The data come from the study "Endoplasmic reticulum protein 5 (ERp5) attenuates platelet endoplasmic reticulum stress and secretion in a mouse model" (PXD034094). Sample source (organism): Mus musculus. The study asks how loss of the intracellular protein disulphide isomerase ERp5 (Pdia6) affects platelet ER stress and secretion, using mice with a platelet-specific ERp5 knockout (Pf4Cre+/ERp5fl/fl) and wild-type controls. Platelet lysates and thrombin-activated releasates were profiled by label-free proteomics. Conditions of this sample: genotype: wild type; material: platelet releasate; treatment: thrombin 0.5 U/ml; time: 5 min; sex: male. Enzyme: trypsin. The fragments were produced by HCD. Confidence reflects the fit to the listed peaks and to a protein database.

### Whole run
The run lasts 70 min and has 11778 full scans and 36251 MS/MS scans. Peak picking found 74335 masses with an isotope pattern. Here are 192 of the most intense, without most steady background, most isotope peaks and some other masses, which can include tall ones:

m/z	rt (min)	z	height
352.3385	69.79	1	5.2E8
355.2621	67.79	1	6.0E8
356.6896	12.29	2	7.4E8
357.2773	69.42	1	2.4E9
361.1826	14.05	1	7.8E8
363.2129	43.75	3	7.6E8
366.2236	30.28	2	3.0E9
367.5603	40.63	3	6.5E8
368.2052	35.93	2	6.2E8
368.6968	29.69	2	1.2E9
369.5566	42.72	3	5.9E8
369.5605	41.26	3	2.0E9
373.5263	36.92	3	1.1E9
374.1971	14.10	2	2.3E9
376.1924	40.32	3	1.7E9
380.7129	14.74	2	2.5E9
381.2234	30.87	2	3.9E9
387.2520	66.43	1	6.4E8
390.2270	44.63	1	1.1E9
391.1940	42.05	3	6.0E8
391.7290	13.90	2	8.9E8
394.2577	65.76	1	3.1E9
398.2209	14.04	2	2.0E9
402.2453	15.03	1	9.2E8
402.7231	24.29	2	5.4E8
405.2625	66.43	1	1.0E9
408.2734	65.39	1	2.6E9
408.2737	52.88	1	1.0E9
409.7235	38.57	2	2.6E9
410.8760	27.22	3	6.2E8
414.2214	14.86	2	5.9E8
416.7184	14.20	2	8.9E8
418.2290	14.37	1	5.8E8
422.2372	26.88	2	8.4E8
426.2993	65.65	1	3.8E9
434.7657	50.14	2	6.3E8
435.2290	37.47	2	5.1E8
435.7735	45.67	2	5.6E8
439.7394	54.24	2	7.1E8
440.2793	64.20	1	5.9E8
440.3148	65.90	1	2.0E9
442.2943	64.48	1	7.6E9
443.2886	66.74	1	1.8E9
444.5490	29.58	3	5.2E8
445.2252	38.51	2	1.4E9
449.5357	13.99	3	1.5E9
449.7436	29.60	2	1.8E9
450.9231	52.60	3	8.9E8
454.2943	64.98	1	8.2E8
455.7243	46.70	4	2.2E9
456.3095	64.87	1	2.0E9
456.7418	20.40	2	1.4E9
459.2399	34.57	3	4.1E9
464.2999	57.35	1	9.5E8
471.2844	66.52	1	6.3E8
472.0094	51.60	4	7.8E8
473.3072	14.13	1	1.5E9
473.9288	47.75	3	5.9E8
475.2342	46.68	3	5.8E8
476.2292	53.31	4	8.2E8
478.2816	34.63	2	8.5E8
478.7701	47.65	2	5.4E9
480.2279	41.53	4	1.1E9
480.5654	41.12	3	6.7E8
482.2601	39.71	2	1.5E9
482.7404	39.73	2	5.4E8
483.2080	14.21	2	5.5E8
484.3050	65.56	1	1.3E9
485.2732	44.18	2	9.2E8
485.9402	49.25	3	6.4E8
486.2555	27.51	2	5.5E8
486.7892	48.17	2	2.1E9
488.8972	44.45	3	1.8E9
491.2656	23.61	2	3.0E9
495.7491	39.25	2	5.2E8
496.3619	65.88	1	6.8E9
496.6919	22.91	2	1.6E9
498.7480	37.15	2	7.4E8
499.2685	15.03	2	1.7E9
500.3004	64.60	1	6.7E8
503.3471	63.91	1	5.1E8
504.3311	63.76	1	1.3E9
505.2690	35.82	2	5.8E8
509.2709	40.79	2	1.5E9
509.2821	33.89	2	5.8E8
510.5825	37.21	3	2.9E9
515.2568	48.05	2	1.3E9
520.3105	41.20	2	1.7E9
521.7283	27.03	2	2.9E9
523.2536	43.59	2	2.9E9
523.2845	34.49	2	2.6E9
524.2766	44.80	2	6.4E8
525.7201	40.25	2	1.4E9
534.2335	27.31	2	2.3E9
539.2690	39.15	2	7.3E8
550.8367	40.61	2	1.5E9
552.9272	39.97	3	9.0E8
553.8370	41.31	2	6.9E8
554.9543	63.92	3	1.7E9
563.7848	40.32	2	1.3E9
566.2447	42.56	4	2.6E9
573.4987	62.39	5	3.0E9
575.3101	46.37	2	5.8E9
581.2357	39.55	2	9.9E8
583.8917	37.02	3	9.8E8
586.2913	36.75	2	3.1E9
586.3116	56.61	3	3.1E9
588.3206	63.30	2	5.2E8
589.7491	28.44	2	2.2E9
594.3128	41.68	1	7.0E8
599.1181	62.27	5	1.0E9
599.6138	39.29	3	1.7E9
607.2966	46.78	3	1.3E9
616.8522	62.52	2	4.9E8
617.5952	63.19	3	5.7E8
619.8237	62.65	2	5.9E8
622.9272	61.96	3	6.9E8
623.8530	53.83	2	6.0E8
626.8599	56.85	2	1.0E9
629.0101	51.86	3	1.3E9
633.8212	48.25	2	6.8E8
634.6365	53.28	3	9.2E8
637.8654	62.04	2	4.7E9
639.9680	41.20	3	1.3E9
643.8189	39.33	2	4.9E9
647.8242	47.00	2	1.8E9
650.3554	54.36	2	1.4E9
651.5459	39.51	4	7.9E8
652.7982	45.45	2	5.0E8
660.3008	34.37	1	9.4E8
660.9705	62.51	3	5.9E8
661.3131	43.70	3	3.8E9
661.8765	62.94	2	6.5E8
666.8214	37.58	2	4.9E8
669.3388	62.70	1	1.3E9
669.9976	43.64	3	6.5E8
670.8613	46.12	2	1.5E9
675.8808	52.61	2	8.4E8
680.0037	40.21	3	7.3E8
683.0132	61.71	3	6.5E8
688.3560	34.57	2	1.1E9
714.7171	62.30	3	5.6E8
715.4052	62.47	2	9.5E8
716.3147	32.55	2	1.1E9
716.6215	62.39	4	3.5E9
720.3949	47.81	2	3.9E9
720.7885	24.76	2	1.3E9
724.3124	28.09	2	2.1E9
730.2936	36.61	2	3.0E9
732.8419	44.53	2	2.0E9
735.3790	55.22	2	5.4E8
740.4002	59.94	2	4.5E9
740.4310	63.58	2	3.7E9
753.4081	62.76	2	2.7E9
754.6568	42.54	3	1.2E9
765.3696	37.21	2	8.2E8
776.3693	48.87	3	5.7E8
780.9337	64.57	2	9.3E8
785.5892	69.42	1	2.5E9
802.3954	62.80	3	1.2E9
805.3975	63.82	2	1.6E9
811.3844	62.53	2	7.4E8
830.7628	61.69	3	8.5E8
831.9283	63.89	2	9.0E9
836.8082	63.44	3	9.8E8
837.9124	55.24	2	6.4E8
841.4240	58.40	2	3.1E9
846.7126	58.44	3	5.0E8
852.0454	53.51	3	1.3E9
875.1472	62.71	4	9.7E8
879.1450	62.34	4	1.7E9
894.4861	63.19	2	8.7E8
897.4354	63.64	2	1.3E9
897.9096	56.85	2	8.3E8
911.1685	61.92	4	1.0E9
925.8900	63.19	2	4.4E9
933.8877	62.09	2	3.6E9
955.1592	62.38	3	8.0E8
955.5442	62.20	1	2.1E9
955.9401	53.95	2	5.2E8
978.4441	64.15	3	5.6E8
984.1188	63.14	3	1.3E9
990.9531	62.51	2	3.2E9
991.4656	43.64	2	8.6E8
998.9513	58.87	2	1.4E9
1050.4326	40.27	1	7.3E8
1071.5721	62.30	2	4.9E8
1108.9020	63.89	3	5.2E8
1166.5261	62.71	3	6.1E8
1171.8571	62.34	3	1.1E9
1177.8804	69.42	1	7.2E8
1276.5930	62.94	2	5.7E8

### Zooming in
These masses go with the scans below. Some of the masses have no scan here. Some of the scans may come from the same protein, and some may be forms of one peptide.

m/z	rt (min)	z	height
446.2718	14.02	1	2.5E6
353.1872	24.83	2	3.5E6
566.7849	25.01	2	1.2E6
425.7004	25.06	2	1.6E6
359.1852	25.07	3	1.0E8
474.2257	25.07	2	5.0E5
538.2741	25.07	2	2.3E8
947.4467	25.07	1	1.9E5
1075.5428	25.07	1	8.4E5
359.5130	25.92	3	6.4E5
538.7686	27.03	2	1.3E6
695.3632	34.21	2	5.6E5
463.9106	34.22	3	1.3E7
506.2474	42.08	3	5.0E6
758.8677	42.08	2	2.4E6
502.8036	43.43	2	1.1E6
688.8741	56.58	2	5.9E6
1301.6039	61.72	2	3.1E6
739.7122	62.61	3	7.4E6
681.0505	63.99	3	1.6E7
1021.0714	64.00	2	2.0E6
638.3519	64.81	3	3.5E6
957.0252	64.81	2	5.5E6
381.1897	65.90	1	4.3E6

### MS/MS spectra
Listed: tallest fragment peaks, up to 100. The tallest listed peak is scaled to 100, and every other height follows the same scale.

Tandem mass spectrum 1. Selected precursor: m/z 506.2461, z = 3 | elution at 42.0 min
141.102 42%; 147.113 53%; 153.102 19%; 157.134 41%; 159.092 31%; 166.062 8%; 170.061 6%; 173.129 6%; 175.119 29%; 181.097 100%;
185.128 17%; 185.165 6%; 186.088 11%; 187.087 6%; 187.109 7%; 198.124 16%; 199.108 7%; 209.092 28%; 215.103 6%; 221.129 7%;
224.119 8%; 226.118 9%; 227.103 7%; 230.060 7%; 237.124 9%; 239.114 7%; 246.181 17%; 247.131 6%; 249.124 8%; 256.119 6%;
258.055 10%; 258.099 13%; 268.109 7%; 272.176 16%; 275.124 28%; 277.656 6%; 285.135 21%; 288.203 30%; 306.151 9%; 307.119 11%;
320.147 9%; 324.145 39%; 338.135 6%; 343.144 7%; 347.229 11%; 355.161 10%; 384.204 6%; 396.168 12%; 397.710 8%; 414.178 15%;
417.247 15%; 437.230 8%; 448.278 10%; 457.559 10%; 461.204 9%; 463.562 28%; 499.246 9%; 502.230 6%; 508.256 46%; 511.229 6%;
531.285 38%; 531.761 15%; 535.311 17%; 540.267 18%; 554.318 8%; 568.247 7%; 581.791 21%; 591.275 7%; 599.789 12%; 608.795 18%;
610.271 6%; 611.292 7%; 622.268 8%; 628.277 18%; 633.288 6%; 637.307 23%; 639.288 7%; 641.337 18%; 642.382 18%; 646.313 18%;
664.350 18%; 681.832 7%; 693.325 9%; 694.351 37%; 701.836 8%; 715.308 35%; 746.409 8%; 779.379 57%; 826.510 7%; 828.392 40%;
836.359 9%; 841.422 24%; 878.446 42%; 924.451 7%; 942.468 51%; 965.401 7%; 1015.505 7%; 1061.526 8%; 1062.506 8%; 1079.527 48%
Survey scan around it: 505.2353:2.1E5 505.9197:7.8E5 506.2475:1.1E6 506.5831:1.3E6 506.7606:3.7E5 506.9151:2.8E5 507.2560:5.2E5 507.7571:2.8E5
Top candidate: [Delta:H(2)C(2)]-QAEFHVDESTTVK - fairly confident, 85%; or other - doubtful, 15%
Explained peaks:
147.113	y1
198.124	a2
209.092	b2-NH3
226.118	b2
246.181	y2
320.147	b5++
338.135	b3-NH3
347.229	y3
355.161	b3
384.204	internal FHV
396.168	internal EFH-H2O
414.178	internal EFH
448.278	y4
499.246	y9-H2O++
502.230	b4
508.256	y9++
535.311	y5
581.791	y10++
611.292	a5
622.268	b5-NH3
637.307	y11-H2O++
639.288	b5
646.313	y11++
664.350	y6
681.832	y12++
779.379	y7
836.359	b7-NH3
878.446	y8
965.401	b8-NH3
1015.505	y9

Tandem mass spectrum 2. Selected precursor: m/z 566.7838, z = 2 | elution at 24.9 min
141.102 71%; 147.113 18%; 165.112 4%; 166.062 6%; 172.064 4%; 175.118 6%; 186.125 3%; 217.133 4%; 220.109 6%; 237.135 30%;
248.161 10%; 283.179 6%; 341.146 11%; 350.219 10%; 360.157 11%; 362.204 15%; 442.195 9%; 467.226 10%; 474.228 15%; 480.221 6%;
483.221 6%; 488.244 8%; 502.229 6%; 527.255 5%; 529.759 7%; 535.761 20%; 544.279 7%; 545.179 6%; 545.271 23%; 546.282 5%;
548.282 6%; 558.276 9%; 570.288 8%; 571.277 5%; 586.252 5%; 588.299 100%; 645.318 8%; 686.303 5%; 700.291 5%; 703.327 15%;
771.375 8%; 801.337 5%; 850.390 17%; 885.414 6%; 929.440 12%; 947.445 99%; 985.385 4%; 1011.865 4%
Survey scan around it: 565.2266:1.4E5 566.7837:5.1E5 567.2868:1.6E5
Top candidate: [Carbamidomethyl]-KPFDPENTK - leaning, 70%; or K[Carbamidomethyl]PFDPENTK - doubtful, 20%
The fragments leave the site open.
Explained peaks (first sequence):
147.113	y1
186.125	b1
248.161	y2
283.179	b2
341.146	internal PEN
360.157	internal PFD
362.204	y3
442.195	internal PENT
474.228	y8++
527.255	b4-H2O
545.271	b4
558.276	precursor-NH3++
570.288	y5-H2O
571.277	y5-NH3
586.252	internal PFDPE
588.299	y5
686.303	y6-NH3
700.291	internal PFDPEN
703.327	y6
771.375	b6
850.390	y7
885.414	b7
929.440	y8-H2O
947.445	y8

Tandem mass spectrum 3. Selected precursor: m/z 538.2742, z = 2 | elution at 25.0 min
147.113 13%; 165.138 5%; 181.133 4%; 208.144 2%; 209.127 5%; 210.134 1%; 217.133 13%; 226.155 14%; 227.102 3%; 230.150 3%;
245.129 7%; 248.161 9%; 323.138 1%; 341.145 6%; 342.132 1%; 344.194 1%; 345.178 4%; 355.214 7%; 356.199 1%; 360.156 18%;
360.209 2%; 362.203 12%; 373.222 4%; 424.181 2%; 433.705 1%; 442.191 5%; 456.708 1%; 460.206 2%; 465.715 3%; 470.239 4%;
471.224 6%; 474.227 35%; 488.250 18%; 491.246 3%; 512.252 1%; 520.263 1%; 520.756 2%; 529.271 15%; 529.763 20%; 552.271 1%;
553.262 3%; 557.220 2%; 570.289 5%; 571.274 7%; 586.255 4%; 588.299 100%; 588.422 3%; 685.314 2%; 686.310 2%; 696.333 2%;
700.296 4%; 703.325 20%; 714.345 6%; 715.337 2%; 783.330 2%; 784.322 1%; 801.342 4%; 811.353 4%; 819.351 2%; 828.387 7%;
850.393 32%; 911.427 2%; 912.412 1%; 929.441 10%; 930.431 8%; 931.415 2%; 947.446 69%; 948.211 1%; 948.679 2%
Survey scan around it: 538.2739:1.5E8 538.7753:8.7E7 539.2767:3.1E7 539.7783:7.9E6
Top candidate: KPFDPENTK - confident, 99%
Explained peaks:
147.113	y1
208.144	b2-H2O
209.127	b2-NH3
217.133	internal PF-CO
226.155	b2
227.102	internal PE
230.150	y2-H2O
245.129	internal PF
248.161	y2
341.145	internal PEN
342.132	internal DPE
344.194	y3-H2O
345.178	y3-NH3
355.214	b3-H2O
356.199	b3-NH3
360.156	internal PFD
362.203	y3
373.222	b3
442.191	internal PENT
456.708	b8-NH3++
465.715	y8-NH3++
470.239	b4-H2O
471.224	b4-NH3
474.227	y8++
488.250	b4
491.246	y4
529.271	precursor-H2O++
529.763	precursor-NH3++
570.289	y5-H2O
571.274	y5-NH3
588.299	y5
685.314	y6-H2O
696.333	b6-H2O
700.296	internal PFDPEN
703.325	y6
714.345	b6
828.387	b7
850.393	y7
911.427	b8-H2O
912.412	b8-NH3
929.441	b8
947.446	y8

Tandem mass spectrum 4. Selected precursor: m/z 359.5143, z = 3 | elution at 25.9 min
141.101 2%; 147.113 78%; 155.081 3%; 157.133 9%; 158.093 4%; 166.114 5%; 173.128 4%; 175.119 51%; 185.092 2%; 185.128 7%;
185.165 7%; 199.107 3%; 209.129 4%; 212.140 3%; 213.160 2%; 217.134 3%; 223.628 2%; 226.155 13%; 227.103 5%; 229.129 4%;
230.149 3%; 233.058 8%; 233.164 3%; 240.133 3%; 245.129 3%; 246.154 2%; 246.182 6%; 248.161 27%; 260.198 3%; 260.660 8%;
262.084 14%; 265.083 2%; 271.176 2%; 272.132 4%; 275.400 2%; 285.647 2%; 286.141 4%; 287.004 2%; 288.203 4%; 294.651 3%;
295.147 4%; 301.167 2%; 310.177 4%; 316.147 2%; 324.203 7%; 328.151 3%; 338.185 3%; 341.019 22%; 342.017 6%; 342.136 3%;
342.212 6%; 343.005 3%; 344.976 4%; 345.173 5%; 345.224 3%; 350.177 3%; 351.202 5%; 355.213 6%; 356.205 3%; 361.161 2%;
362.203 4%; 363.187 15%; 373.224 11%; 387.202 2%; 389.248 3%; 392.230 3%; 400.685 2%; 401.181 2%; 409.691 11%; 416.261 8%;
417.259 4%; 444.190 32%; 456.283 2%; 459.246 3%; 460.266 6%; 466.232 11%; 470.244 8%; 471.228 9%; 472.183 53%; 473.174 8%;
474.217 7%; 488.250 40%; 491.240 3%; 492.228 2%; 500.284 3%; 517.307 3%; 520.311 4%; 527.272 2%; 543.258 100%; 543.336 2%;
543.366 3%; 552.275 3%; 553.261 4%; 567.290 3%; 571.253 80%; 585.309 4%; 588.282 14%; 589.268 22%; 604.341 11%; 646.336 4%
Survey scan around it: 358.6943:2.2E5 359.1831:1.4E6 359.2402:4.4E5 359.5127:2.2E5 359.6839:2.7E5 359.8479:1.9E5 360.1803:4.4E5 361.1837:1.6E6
Relative to scan 3, this peptide measures about 0.99 Da heavier. Recurring here: scan 3's b2, b3, b4, y1 and y2. Shifted by that mass: scan 3's y3 to 363.187, y4 to 492.228.
Top candidate: KPFDPEN[Deamidated]TK - confident, 98%
Explained peaks:
147.113	y1
209.129	b2-NH3
226.155	b2
230.149	y2-H2O
248.161	y2
286.141	y5-H2O++
295.147	y5++
345.173	y3-H2O
355.213	b3-H2O
363.187	y3
373.224	b3
470.244	b4-H2O
471.228	b4-NH3
474.217	y4-H2O
488.250	b4
492.228	y4
567.290	b5-H2O
585.309	b5

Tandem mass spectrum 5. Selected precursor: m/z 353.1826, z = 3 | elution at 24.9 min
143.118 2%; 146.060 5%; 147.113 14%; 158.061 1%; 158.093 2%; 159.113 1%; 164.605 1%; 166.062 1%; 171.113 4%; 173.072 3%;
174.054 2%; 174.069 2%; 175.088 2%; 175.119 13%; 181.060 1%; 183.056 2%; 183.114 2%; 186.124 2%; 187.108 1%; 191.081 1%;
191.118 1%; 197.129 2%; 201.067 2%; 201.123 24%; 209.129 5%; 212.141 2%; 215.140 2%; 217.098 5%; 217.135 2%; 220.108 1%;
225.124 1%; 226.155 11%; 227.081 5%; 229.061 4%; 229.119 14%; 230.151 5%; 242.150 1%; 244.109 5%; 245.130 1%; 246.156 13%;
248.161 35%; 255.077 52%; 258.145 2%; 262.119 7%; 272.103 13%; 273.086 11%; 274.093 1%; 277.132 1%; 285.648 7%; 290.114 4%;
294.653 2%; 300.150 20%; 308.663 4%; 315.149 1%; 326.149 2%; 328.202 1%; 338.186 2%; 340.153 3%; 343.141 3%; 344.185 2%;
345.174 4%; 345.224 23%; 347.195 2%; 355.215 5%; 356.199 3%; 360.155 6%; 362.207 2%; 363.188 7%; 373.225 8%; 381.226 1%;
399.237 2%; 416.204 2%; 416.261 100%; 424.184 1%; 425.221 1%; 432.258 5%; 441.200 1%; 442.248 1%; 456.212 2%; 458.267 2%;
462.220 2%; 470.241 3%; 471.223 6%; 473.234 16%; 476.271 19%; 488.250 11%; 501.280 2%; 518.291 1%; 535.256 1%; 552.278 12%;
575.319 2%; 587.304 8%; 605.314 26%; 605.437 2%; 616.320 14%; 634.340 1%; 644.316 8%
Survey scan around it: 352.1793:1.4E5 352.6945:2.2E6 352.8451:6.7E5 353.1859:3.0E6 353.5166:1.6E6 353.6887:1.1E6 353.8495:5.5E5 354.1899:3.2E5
Against scan 3, the neutral mass is about 18.01 Da lighter. The peaks in common include scan 3's b2, b3, b4, y1, y2 and y3. Shifted by that mass: scan 3's y4 to 473.234.
Top candidate: KPFDPE[Dehydrated]NTK - fairly confident, 85%; or other - doubtful, 15%
Explained peaks:
147.113	y1
209.129	b2-NH3
226.155	b2
230.151	y2-H2O
248.161	y2
277.132	y5-NH3++
285.648	y5++
340.153	b6-NH3++
345.174	y3-NH3
345.224	a3
355.215	b3-H2O
356.199	b3-NH3
360.155	internal PFD
362.207	y3
373.225	b3
424.184	internal PE[Dehydrated]NT
456.212	b8++
470.241	b4-H2O
471.223	b4-NH3
473.234	y4
488.250	b4
552.278	y5-H2O

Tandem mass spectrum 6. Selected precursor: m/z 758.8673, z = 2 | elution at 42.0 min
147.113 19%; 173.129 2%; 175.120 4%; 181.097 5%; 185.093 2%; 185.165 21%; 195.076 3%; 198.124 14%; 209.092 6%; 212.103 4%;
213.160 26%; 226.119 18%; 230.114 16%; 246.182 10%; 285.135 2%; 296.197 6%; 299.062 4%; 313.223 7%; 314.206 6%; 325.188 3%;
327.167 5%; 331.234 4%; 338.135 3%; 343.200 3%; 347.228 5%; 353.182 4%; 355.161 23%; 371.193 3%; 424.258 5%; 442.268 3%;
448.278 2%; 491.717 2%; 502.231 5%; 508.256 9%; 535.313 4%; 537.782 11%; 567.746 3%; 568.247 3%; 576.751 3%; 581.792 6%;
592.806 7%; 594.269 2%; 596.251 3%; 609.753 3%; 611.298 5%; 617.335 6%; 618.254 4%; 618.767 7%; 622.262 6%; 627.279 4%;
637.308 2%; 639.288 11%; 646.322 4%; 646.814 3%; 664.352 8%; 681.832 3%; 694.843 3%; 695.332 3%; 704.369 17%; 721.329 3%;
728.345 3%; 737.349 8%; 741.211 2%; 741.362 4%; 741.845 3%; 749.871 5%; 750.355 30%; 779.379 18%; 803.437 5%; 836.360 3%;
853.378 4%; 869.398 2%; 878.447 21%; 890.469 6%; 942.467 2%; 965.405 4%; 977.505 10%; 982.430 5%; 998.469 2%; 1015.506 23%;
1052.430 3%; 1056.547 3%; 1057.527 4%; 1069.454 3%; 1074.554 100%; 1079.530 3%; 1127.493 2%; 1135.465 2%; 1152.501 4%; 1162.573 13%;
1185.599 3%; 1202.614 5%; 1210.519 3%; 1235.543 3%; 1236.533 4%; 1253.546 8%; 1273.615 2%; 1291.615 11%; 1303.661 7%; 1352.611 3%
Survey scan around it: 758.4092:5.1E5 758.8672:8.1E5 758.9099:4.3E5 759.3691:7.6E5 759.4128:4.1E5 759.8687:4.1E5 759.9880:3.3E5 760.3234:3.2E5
Same neutral mass as scan 1, in a different charge state and at about the same time. The peaks in common include that scan's y5, y6, y7, y8, y9, y9++, y10++ and y12++.
Top candidate: [Delta:H(2)C(2)]-QAEFHVDESTTVK - leaning, 70%; or other - doubtful, 30%
Explained peaks:
147.113	y1
198.124	a2
209.092	b2-NH3
226.119	b2
246.182	y2
285.135	internal FH
327.167	a3
338.135	b3-NH3
347.228	y3
355.161	b3
448.278	y4
491.717	b8++
502.231	b4
508.256	y9++
535.313	y5
576.751	b10-H2O++
581.792	y10++
611.298	a5
622.262	b5-NH3
627.279	b11-H2O++
637.308	y11-H2O++
639.288	b5
664.352	y6
681.832	y12++
721.329	b6-NH3
749.871	precursor-H2O++
750.355	precursor-NH3++
779.379	y7
836.360	b7-NH3
853.378	b7
878.447	y8
965.405	b8-NH3
982.430	b8
998.469	y9-NH3
1015.506	y9
1052.430	b9-NH3
1069.454	b9
1152.501	b10-H2O
1162.573	y10
1253.546	b11-H2O
1273.615	y11-H2O
1291.615	y11
1352.611	b12-H2O

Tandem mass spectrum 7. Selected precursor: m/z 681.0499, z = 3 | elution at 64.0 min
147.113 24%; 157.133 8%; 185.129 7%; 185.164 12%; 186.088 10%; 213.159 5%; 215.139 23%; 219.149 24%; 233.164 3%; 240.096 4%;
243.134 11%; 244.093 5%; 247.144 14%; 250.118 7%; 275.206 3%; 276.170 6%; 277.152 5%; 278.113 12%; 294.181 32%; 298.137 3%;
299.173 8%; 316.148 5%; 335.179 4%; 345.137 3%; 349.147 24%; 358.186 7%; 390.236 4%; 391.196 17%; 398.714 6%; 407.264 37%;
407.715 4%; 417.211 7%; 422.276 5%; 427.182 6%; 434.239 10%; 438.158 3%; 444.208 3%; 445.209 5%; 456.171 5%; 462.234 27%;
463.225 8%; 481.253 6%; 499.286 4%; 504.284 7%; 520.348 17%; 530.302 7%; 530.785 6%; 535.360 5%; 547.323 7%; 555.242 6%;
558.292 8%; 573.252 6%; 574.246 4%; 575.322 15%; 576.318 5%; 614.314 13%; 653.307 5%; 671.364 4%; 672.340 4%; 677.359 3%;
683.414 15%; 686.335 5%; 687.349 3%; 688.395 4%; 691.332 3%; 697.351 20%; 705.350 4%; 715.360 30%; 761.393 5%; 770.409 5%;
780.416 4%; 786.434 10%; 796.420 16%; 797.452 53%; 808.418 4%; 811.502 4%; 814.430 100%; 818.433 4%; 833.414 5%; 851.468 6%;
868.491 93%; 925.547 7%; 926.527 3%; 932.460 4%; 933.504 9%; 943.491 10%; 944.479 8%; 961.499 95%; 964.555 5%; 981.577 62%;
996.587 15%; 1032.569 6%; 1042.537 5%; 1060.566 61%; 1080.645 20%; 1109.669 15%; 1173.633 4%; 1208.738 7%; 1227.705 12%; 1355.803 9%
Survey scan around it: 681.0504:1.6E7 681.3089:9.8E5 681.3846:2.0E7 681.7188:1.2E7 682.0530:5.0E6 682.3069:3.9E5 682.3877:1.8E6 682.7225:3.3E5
Top candidate: KLEQDTVFVLANYILFK - confident, 99%
Explained peaks:
147.113	y1
157.133	internal LA-CO
185.129	internal LA
185.164	internal VL-CO
186.088	internal AN
213.159	internal VL
215.139	internal LE-CO
219.149	internal VF-CO
243.134	internal LE
244.093	internal QD
247.144	internal VF
250.118	internal NY-CO
276.170	y2-H2O
277.152	y2-NH3
278.113	internal NY
294.181	y2
298.137	internal DTV-H2O
299.173	internal LAN
316.148	internal DTV
345.137	internal QDT
349.147	internal ANY
358.186	b6++
390.236	y3-NH3
391.196	internal NYI
398.714	b7-H2O++
407.264	y3
407.715	b7++
444.208	internal QDTV
462.234	internal LANY
481.253	b8++
499.286	b4
504.284	internal NYIL
520.348	y4
530.785	b9++
614.314	b5
683.414	y5
697.351	b6-H2O
715.360	b6
761.393	b13++
786.434	a7
796.420	b7-H2O
797.452	y6
814.430	b7
851.468	y7-NH3
868.491	y7
933.504	a8
943.491	b8-H2O
944.479	b8-NH3
961.499	b8
964.555	y8-NH3
981.577	y8
1032.569	a9
1060.566	b9
1080.645	y9
1227.705	y10

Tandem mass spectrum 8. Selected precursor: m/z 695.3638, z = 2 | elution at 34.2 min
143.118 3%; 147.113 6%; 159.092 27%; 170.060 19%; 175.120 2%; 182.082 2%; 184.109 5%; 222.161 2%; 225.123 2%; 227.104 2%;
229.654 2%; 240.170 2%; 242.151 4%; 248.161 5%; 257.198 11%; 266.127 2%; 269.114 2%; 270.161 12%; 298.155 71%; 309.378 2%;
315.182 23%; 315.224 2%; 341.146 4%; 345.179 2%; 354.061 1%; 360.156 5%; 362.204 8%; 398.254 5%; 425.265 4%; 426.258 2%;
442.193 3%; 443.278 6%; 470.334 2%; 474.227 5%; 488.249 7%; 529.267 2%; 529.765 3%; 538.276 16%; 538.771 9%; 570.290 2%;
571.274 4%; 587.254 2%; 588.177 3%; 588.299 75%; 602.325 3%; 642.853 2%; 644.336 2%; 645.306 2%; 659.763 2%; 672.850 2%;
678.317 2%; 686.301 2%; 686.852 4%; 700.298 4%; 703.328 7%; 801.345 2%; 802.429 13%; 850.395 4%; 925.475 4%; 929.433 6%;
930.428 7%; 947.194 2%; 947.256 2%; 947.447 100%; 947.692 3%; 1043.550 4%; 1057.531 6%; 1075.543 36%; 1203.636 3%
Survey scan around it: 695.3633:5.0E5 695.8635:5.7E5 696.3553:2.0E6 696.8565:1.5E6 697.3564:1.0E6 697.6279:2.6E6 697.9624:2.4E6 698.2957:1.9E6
Against scan 3, the neutral mass is about 314.18 Da heavier. Recurring here: that scan's y1, y2, y3, y5, y6, y7, y8 and y8++. Shifted by that mass: scan 3's b4 to 802.429 (b6 here).
Top candidate: WKKPFDPENTK - confident, 99%
Explained peaks:
147.113	y1
159.092	immonium W
227.104	internal PE
248.161	y2
257.198	internal KK
298.155	b2-NH3
315.182	b2
341.146	internal PEN
345.179	y3-NH3
360.156	internal PFD
362.204	y3
425.265	b3-H2O
442.193	internal PENT
443.278	b3
474.227	y8++
488.249	internal KPFD
529.267	y9-H2O++
529.765	y9-NH3++
538.276	y9++
570.290	y5-H2O
571.274	y5-NH3
588.299	y5
602.325	y10++
686.301	y6-NH3
686.852	precursor-NH3++
700.298	internal PFDPEN
703.328	y6
802.429	b6
850.395	y7
929.433	y8-H2O
930.428	y8-NH3
947.447	y8
1057.531	y9-H2O
1075.543	y9
1203.636	y10

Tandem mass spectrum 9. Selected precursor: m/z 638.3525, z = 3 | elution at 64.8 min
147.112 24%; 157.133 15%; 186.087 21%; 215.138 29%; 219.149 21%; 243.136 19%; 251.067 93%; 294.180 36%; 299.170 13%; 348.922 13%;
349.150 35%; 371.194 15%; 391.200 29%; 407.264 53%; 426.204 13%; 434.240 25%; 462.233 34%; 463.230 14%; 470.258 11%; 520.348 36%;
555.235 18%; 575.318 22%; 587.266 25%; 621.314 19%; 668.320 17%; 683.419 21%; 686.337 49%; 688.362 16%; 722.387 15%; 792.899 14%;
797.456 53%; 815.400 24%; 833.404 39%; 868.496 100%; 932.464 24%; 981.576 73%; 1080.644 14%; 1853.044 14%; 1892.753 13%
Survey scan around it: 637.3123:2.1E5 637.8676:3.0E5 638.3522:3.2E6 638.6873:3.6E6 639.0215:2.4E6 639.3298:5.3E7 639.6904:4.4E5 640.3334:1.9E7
Compared with scan 7, this peptide measures about 128.09 Da lighter. Shared peaks include that scan's y2, y3, y4, y5, y6, y7, y8 and y9. Shifted by that mass: scan 7's b4 to 371.194 (b3 here), b6 to 587.266 (b5 here), b7 to 686.337 (b6 here), b8 to 833.404 (b7 here), b9 to 932.464 (b8 here).
Top candidate: LEQDTVFVLANYILFK - confident, 99%
Explained peaks:
147.112	y1
186.087	internal AN
215.138	a2
243.136	b2
294.180	y2
299.170	internal LAN
349.150	internal ANY
371.194	b3
391.200	internal NYI
407.264	y3
462.233	internal LANY
520.348	y4
587.266	b5
668.320	b6-H2O
683.419	y5
686.337	b6
797.456	y6
815.400	b7-H2O
833.404	b7
868.496	y7
932.464	b8
981.576	y8
1080.644	y9

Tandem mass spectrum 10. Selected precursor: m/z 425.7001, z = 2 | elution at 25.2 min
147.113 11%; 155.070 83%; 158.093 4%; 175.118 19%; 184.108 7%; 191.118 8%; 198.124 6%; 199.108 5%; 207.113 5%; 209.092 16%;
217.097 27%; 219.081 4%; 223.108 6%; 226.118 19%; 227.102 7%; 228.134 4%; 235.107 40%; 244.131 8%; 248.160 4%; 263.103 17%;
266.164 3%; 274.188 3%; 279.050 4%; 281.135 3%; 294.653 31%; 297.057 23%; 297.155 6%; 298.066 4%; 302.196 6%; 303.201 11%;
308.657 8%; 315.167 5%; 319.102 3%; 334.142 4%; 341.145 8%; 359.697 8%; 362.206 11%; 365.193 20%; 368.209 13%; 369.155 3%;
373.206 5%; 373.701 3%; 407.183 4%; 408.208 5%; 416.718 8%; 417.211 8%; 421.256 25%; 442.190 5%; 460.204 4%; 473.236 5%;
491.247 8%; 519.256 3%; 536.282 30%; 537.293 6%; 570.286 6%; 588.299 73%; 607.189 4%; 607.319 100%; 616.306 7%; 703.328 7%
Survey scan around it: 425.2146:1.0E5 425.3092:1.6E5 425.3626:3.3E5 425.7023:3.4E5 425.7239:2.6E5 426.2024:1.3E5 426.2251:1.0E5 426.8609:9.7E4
Compared with scan 3, this peptide measures about 225.15 Da lighter. The two peak together, so the shorter may have broken off the longer in the ion source. Recurring here: that scan's y1, y2, y3, y4, y5 and y6. Shifted by that mass: scan 3's b4 to 263.103 (b2 here).
Top candidate: FDPENTK - confident, 99%
Explained peaks:
147.113	y1
235.107	a2
248.160	y2
263.103	b2
294.653	y5++
341.145	internal PEN
362.206	y3
473.236	y4-H2O
491.247	y4
570.286	y5-H2O
588.299	y5
703.328	y6

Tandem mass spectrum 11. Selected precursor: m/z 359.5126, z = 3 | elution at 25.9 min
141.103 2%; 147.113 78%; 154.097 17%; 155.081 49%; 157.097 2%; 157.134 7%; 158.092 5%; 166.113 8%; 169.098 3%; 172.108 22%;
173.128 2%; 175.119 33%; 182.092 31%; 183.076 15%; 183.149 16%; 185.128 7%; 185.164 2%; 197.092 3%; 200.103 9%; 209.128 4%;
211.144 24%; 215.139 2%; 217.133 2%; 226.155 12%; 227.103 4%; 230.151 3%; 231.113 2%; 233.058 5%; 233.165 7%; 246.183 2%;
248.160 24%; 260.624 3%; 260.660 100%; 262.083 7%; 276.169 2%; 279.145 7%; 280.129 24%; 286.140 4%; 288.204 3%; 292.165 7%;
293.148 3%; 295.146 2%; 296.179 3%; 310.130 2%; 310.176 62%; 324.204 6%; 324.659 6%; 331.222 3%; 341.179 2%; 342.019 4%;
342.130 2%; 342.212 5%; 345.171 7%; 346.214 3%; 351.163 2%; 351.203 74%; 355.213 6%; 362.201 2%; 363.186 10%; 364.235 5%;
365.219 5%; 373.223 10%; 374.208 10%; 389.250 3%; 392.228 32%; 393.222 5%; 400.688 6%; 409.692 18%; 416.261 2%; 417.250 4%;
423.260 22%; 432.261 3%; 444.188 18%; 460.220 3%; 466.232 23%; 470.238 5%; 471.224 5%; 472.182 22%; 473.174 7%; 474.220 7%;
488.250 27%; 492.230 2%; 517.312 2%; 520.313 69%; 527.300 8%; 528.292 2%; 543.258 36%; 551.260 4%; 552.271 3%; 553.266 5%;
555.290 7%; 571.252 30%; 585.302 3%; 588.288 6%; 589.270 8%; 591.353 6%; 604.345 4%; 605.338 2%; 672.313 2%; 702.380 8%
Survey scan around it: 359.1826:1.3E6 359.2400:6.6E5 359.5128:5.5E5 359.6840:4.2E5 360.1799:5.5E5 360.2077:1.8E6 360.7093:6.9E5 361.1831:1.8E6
Same precursor as scan 4 and at about the same time. Shared peaks include scan 4's b3, b4, b5, y1, y2, y3, y4 and y5++.
Top candidate: KPFDPEN[Deamidated]TK - confident, 98%
Explained peaks:
147.113	y1
209.128	b2-NH3
226.155	b2
230.151	y2-H2O
248.160	y2
286.140	y5-H2O++
295.146	y5++
355.213	b3-H2O
363.186	y3
373.223	b3
470.238	b4-H2O
471.224	b4-NH3
474.220	y4-H2O
488.250	b4
492.230	y4
585.302	b5

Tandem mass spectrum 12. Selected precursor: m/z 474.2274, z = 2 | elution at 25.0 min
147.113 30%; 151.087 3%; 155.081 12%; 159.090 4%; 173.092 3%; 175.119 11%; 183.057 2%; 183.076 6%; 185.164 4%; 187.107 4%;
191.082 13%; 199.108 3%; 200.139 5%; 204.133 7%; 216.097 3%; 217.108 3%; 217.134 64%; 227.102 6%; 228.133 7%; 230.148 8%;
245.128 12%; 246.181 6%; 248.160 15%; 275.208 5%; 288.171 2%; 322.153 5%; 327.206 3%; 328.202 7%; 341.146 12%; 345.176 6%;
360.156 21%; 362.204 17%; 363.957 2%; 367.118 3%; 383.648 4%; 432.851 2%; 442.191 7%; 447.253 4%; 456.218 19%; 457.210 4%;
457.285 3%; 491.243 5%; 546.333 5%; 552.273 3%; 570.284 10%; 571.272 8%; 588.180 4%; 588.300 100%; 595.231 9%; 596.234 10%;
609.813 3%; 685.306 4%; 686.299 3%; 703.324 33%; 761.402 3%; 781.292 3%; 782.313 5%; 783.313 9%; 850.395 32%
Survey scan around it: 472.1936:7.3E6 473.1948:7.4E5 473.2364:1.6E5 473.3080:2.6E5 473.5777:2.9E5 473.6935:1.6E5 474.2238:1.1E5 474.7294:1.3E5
Against scan 10, this peptide measures about 97.05 Da heavier. The two peak together, so the shorter may have broken off the longer in the ion source. Shared peaks include that scan's y1, y2, y3, y4, y5 and y6. Shifted by that mass: scan 10's b2 to 360.156 (b3 here).
Top candidate: PFDPENTK - confident, 99%
Explained peaks:
147.113	y1
199.108	internal PE-CO
216.097	internal NT
217.134	a2
227.102	internal PE
230.148	y2-H2O
245.128	b2
248.160	y2
341.146	internal PEN
345.176	y3-NH3
360.156	b3
362.204	y3
442.191	internal PENT
457.210	b4
491.243	y4
570.284	y5-H2O
571.272	y5-NH3
588.300	y5
686.299	y6-NH3
703.324	y6
850.395	y7

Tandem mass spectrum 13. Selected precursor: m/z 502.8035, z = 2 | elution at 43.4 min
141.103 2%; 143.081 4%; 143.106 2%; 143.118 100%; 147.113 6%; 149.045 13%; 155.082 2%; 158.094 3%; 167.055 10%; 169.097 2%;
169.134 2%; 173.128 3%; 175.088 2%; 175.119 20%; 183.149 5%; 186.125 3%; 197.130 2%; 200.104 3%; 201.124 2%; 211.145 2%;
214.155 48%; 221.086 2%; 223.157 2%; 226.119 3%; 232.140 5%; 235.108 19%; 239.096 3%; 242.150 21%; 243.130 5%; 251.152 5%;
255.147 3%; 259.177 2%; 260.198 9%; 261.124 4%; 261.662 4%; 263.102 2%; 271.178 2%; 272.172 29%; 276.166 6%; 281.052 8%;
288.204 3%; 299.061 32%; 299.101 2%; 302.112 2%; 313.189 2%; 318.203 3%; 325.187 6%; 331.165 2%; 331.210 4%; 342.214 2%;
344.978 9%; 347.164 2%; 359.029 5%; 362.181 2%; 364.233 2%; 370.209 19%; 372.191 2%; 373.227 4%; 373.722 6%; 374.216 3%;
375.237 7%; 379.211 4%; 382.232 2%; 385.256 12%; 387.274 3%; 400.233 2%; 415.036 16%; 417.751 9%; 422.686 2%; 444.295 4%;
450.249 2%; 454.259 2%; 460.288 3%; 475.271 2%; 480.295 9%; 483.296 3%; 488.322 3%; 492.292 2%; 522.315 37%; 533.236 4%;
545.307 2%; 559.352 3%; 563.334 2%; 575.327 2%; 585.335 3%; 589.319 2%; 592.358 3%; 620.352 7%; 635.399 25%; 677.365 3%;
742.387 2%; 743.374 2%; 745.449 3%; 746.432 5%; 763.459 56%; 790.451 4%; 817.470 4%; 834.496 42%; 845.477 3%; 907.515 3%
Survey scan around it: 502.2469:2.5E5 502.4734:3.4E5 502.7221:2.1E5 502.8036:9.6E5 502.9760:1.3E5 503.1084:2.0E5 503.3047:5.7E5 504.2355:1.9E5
Top candidate: [Carbamidomethyl]-LAQIHIPR - fairly confident, 85%; or other - doubtful, 15%
Explained peaks:
143.118	a1
158.094	y1-NH3
175.119	y1
183.149	internal IP-CO
200.104	internal AQ
211.145	internal IP
214.155	a2
223.157	internal IH-CO
242.150	b2
251.152	internal IH
255.147	y2-NH3
261.662	y4++
272.172	y2
313.189	internal AQI
318.203	y5++
342.214	a3
364.233	internal IHI
370.209	b3
373.722	y6-NH3++
379.211	internal QIH
382.232	y6++
385.256	y3
417.751	y7++
450.249	internal AQIH
483.296	b4
492.292	internal QIHI
522.315	y4
592.358	a5
620.352	b5
635.399	y5
746.432	y6-NH3
763.459	y6
817.470	y7-NH3
834.496	y7

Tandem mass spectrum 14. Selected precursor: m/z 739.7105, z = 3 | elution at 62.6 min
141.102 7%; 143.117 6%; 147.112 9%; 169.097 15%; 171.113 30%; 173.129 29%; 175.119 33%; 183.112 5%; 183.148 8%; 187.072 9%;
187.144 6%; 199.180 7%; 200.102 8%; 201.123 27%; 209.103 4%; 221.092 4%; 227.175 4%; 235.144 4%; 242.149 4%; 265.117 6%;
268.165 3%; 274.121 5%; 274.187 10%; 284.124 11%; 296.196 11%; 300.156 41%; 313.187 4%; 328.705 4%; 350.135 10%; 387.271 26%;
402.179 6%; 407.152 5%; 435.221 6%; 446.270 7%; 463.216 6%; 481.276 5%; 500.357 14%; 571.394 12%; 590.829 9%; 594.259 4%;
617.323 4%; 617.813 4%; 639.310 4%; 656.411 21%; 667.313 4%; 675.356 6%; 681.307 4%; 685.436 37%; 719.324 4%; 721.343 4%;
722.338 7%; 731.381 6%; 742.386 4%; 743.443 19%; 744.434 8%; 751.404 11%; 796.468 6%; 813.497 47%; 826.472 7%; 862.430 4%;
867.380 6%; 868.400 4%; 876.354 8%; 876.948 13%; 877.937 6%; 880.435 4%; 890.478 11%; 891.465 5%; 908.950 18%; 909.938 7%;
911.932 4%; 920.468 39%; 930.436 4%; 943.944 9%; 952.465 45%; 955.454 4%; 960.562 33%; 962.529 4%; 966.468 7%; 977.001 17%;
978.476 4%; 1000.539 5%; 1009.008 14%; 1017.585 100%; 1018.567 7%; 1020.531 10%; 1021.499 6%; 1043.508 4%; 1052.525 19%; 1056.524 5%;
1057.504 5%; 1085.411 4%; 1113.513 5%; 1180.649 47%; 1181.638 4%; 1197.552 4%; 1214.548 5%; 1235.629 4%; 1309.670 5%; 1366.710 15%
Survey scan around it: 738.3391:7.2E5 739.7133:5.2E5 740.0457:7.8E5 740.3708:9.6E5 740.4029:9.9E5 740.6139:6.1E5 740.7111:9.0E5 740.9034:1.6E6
Top candidate: LSISGNYNLETLM[Oxidation]SPLGITR and a sodium ion in place of a proton (+21.982 Da), position not fixed by the fragments - fairly confident, 90%
Explained peaks:
173.129	a2
175.119	y1
183.112	b2-H2O
201.123	b2
268.165	internal PLG
296.196	b3-H2O
328.705	y6++
446.270	y4
656.411	y6
743.443	y7
876.948	y16-CH4SO++
880.435	y15++
890.478	y8
908.950	y16++
920.468	y17-CH4SO++
943.944	y17-NH3++
952.465	y17++
977.001	y18-CH4SO++
1009.008	y18++
1043.508	y19-H2O++
1052.525	y19++
1113.513	b10
1197.552	b11-NH3
1214.548	b11

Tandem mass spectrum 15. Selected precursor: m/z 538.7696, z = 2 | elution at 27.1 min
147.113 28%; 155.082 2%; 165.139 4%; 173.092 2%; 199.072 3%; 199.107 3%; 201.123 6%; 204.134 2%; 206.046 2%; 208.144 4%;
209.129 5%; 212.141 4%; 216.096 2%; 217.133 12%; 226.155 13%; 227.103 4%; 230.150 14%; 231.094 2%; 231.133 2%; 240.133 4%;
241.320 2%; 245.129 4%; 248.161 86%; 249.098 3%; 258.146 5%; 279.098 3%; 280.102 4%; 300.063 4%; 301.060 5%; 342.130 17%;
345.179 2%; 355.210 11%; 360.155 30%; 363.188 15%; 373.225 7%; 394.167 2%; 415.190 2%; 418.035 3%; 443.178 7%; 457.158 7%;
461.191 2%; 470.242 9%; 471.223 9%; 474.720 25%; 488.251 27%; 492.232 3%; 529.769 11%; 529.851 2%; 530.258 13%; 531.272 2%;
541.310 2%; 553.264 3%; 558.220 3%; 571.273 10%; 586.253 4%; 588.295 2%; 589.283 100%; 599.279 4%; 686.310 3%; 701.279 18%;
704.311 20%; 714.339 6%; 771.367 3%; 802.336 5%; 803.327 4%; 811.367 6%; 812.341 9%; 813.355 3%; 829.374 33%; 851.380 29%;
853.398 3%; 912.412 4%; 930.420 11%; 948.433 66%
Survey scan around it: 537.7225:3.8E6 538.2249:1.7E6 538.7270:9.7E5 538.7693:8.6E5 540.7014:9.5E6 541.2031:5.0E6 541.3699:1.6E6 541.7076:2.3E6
The same neutral mass as scan 4, at another charge. Recurring here: that scan's b2, b3, b4, y1, y2, y3 and y4.
Top candidate: KPFDPEN[Deamidated]TK - fairly confident, 90%
Explained peaks:
147.113	y1
199.107	internal PE-CO
208.144	b2-H2O
209.129	b2-NH3
217.133	internal PF-CO
226.155	b2
227.103	internal PE
230.150	y2-H2O
231.133	y2-NH3
245.129	internal PF
248.161	y2
342.130	internal DPE
345.179	y3-H2O
355.210	b3-H2O
360.155	internal PFD
363.188	y3
373.225	b3
415.190	b7++
443.178	internal PEN[Deamidated]T
457.158	internal DPEN[Deamidated]
470.242	b4-H2O
471.223	b4-NH3
474.720	y8++
488.251	b4
492.232	y4
530.258	precursor-NH3++
571.273	y5-H2O
586.253	internal PFDPE
589.283	y5
701.279	internal PFDPEN[Deamidated]
704.311	y6
811.367	b7-H2O
812.341	b7-NH3
829.374	b7
851.380	y7
912.412	b8-H2O
930.420	b8
948.433	y8

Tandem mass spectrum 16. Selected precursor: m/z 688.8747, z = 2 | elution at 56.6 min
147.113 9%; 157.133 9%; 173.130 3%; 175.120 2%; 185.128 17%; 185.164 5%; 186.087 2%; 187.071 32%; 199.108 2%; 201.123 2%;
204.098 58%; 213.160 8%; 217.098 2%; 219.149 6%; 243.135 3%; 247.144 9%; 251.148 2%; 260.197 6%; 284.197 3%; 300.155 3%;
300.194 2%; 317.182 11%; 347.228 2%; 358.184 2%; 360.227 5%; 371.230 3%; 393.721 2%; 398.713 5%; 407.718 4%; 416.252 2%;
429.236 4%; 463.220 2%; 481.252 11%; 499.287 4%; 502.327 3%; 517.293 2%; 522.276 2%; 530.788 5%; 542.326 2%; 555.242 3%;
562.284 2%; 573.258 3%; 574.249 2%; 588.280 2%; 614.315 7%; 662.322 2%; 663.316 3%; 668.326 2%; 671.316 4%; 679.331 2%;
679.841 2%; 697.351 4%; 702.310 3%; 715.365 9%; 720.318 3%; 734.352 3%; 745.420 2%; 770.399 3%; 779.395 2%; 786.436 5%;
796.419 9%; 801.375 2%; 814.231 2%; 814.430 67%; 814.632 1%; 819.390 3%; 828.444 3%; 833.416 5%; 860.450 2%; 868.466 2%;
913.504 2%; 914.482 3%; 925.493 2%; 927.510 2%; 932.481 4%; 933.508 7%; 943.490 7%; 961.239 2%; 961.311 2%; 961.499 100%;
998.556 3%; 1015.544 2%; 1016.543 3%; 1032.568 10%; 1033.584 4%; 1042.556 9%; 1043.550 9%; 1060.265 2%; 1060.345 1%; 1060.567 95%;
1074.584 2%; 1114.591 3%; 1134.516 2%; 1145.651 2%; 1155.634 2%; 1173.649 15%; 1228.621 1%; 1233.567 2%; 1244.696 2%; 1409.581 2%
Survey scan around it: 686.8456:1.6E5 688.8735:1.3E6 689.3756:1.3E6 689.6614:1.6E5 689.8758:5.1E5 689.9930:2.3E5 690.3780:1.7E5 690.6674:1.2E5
Against scan 7, the neutral mass is about 664.39 Da lighter. Shared peaks include scan 7's b6, b6++, b7, b7++, b8, b8++, b9 and b9++. Shifted by that mass: scan 7's y7 to 204.098 (y2 here), y8 to 317.182 (y3 here), y9 to 416.252 (y4 here).
Top candidate: KLEQDTVFVLAN - confident, 99%
Explained peaks:
157.133	internal LA-CO
173.130	internal TV-CO
185.128	internal LA
185.164	internal VL-CO
186.087	y2-H2O
187.071	y2-NH3
201.123	internal TV
204.098	y2
213.160	internal VL
219.149	internal VF-CO
243.135	internal LE
247.144	internal VF
284.197	internal VLA
300.155	y3-NH3
317.182	y3
358.184	b6++
360.227	internal FVL
371.230	b3
398.713	b7-H2O++
407.718	b7++
416.252	y4
463.220	internal DTVF
481.252	b8++
499.287	b4
522.276	b9-NH3++
530.788	b9++
614.315	b5
697.351	b6-H2O
715.365	b6
745.420	y7-H2O
786.436	a7
796.419	b7-H2O
814.430	b7
860.450	y8-H2O
933.508	a8
943.490	b8-H2O
961.499	b8
1032.568	a9
1042.556	b9-H2O
1043.550	b9-NH3
1060.567	b9
1145.651	a10
1155.634	b10-H2O
1173.649	b10
1244.696	b11

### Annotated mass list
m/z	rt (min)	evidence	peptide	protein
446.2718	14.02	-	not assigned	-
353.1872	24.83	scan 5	KPFDPE[Dehydrated]NTK	Serpina1e
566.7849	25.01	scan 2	[Carbamidomethyl]-KPFDPENTK (site uncertain)	Serpina1e
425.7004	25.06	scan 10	FDPENTK	Serpina1e
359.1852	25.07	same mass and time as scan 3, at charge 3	KPFDPENTK	Serpina1e
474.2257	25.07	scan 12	PFDPENTK	Serpina1e
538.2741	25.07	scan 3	KPFDPENTK	Serpina1e
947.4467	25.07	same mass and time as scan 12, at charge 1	PFDPENTK	Serpina1e
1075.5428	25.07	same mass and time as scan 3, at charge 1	KPFDPENTK	Serpina1e
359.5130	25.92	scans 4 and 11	KPFDPEN[Deamidated]TK	Serpina1e
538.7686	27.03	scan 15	KPFDPEN[Deamidated]TK	Serpina1e
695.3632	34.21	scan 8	WKKPFDPENTK	Serpina1e
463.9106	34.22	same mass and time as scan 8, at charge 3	WKKPFDPENTK	Serpina1e
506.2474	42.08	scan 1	[Delta:H(2)C(2)]-QAEFHVDESTTVK	Serpina1e
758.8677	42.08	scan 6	[Delta:H(2)C(2)]-QAEFHVDESTTVK (uncertain)	Serpina1e, if the peptide is right
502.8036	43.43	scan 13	[Carbamidomethyl]-LAQIHIPR	Serpina1e
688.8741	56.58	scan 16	KLEQDTVFVLAN	Serpina1e
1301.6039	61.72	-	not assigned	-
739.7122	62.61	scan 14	LSISGNYNLETLM[Oxidation]SPLGITR and a sodium ion in place of a proton (+21.982 Da), position not fixed by the fragments	Serpina1e
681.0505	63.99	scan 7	KLEQDTVFVLANYILFK	Serpina1e
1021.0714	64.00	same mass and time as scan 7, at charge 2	KLEQDTVFVLANYILFK	Serpina1e
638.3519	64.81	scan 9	LEQDTVFVLANYILFK	Serpina1e
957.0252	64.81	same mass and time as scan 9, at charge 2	LEQDTVFVLANYILFK	Serpina1e
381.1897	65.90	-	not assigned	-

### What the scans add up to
- Scans 1, 2, 3, 4, 5, 7, 8, 9, 10, 11, 12, 13, 14, 15 and 16: 10 peptides of Alpha-1-antitrypsin 1-5 (Serpina1e, Q00898). These scans cover residues 193-209, 212-235 and 301-328 of its 413 residues. Scan 6 may belong here too.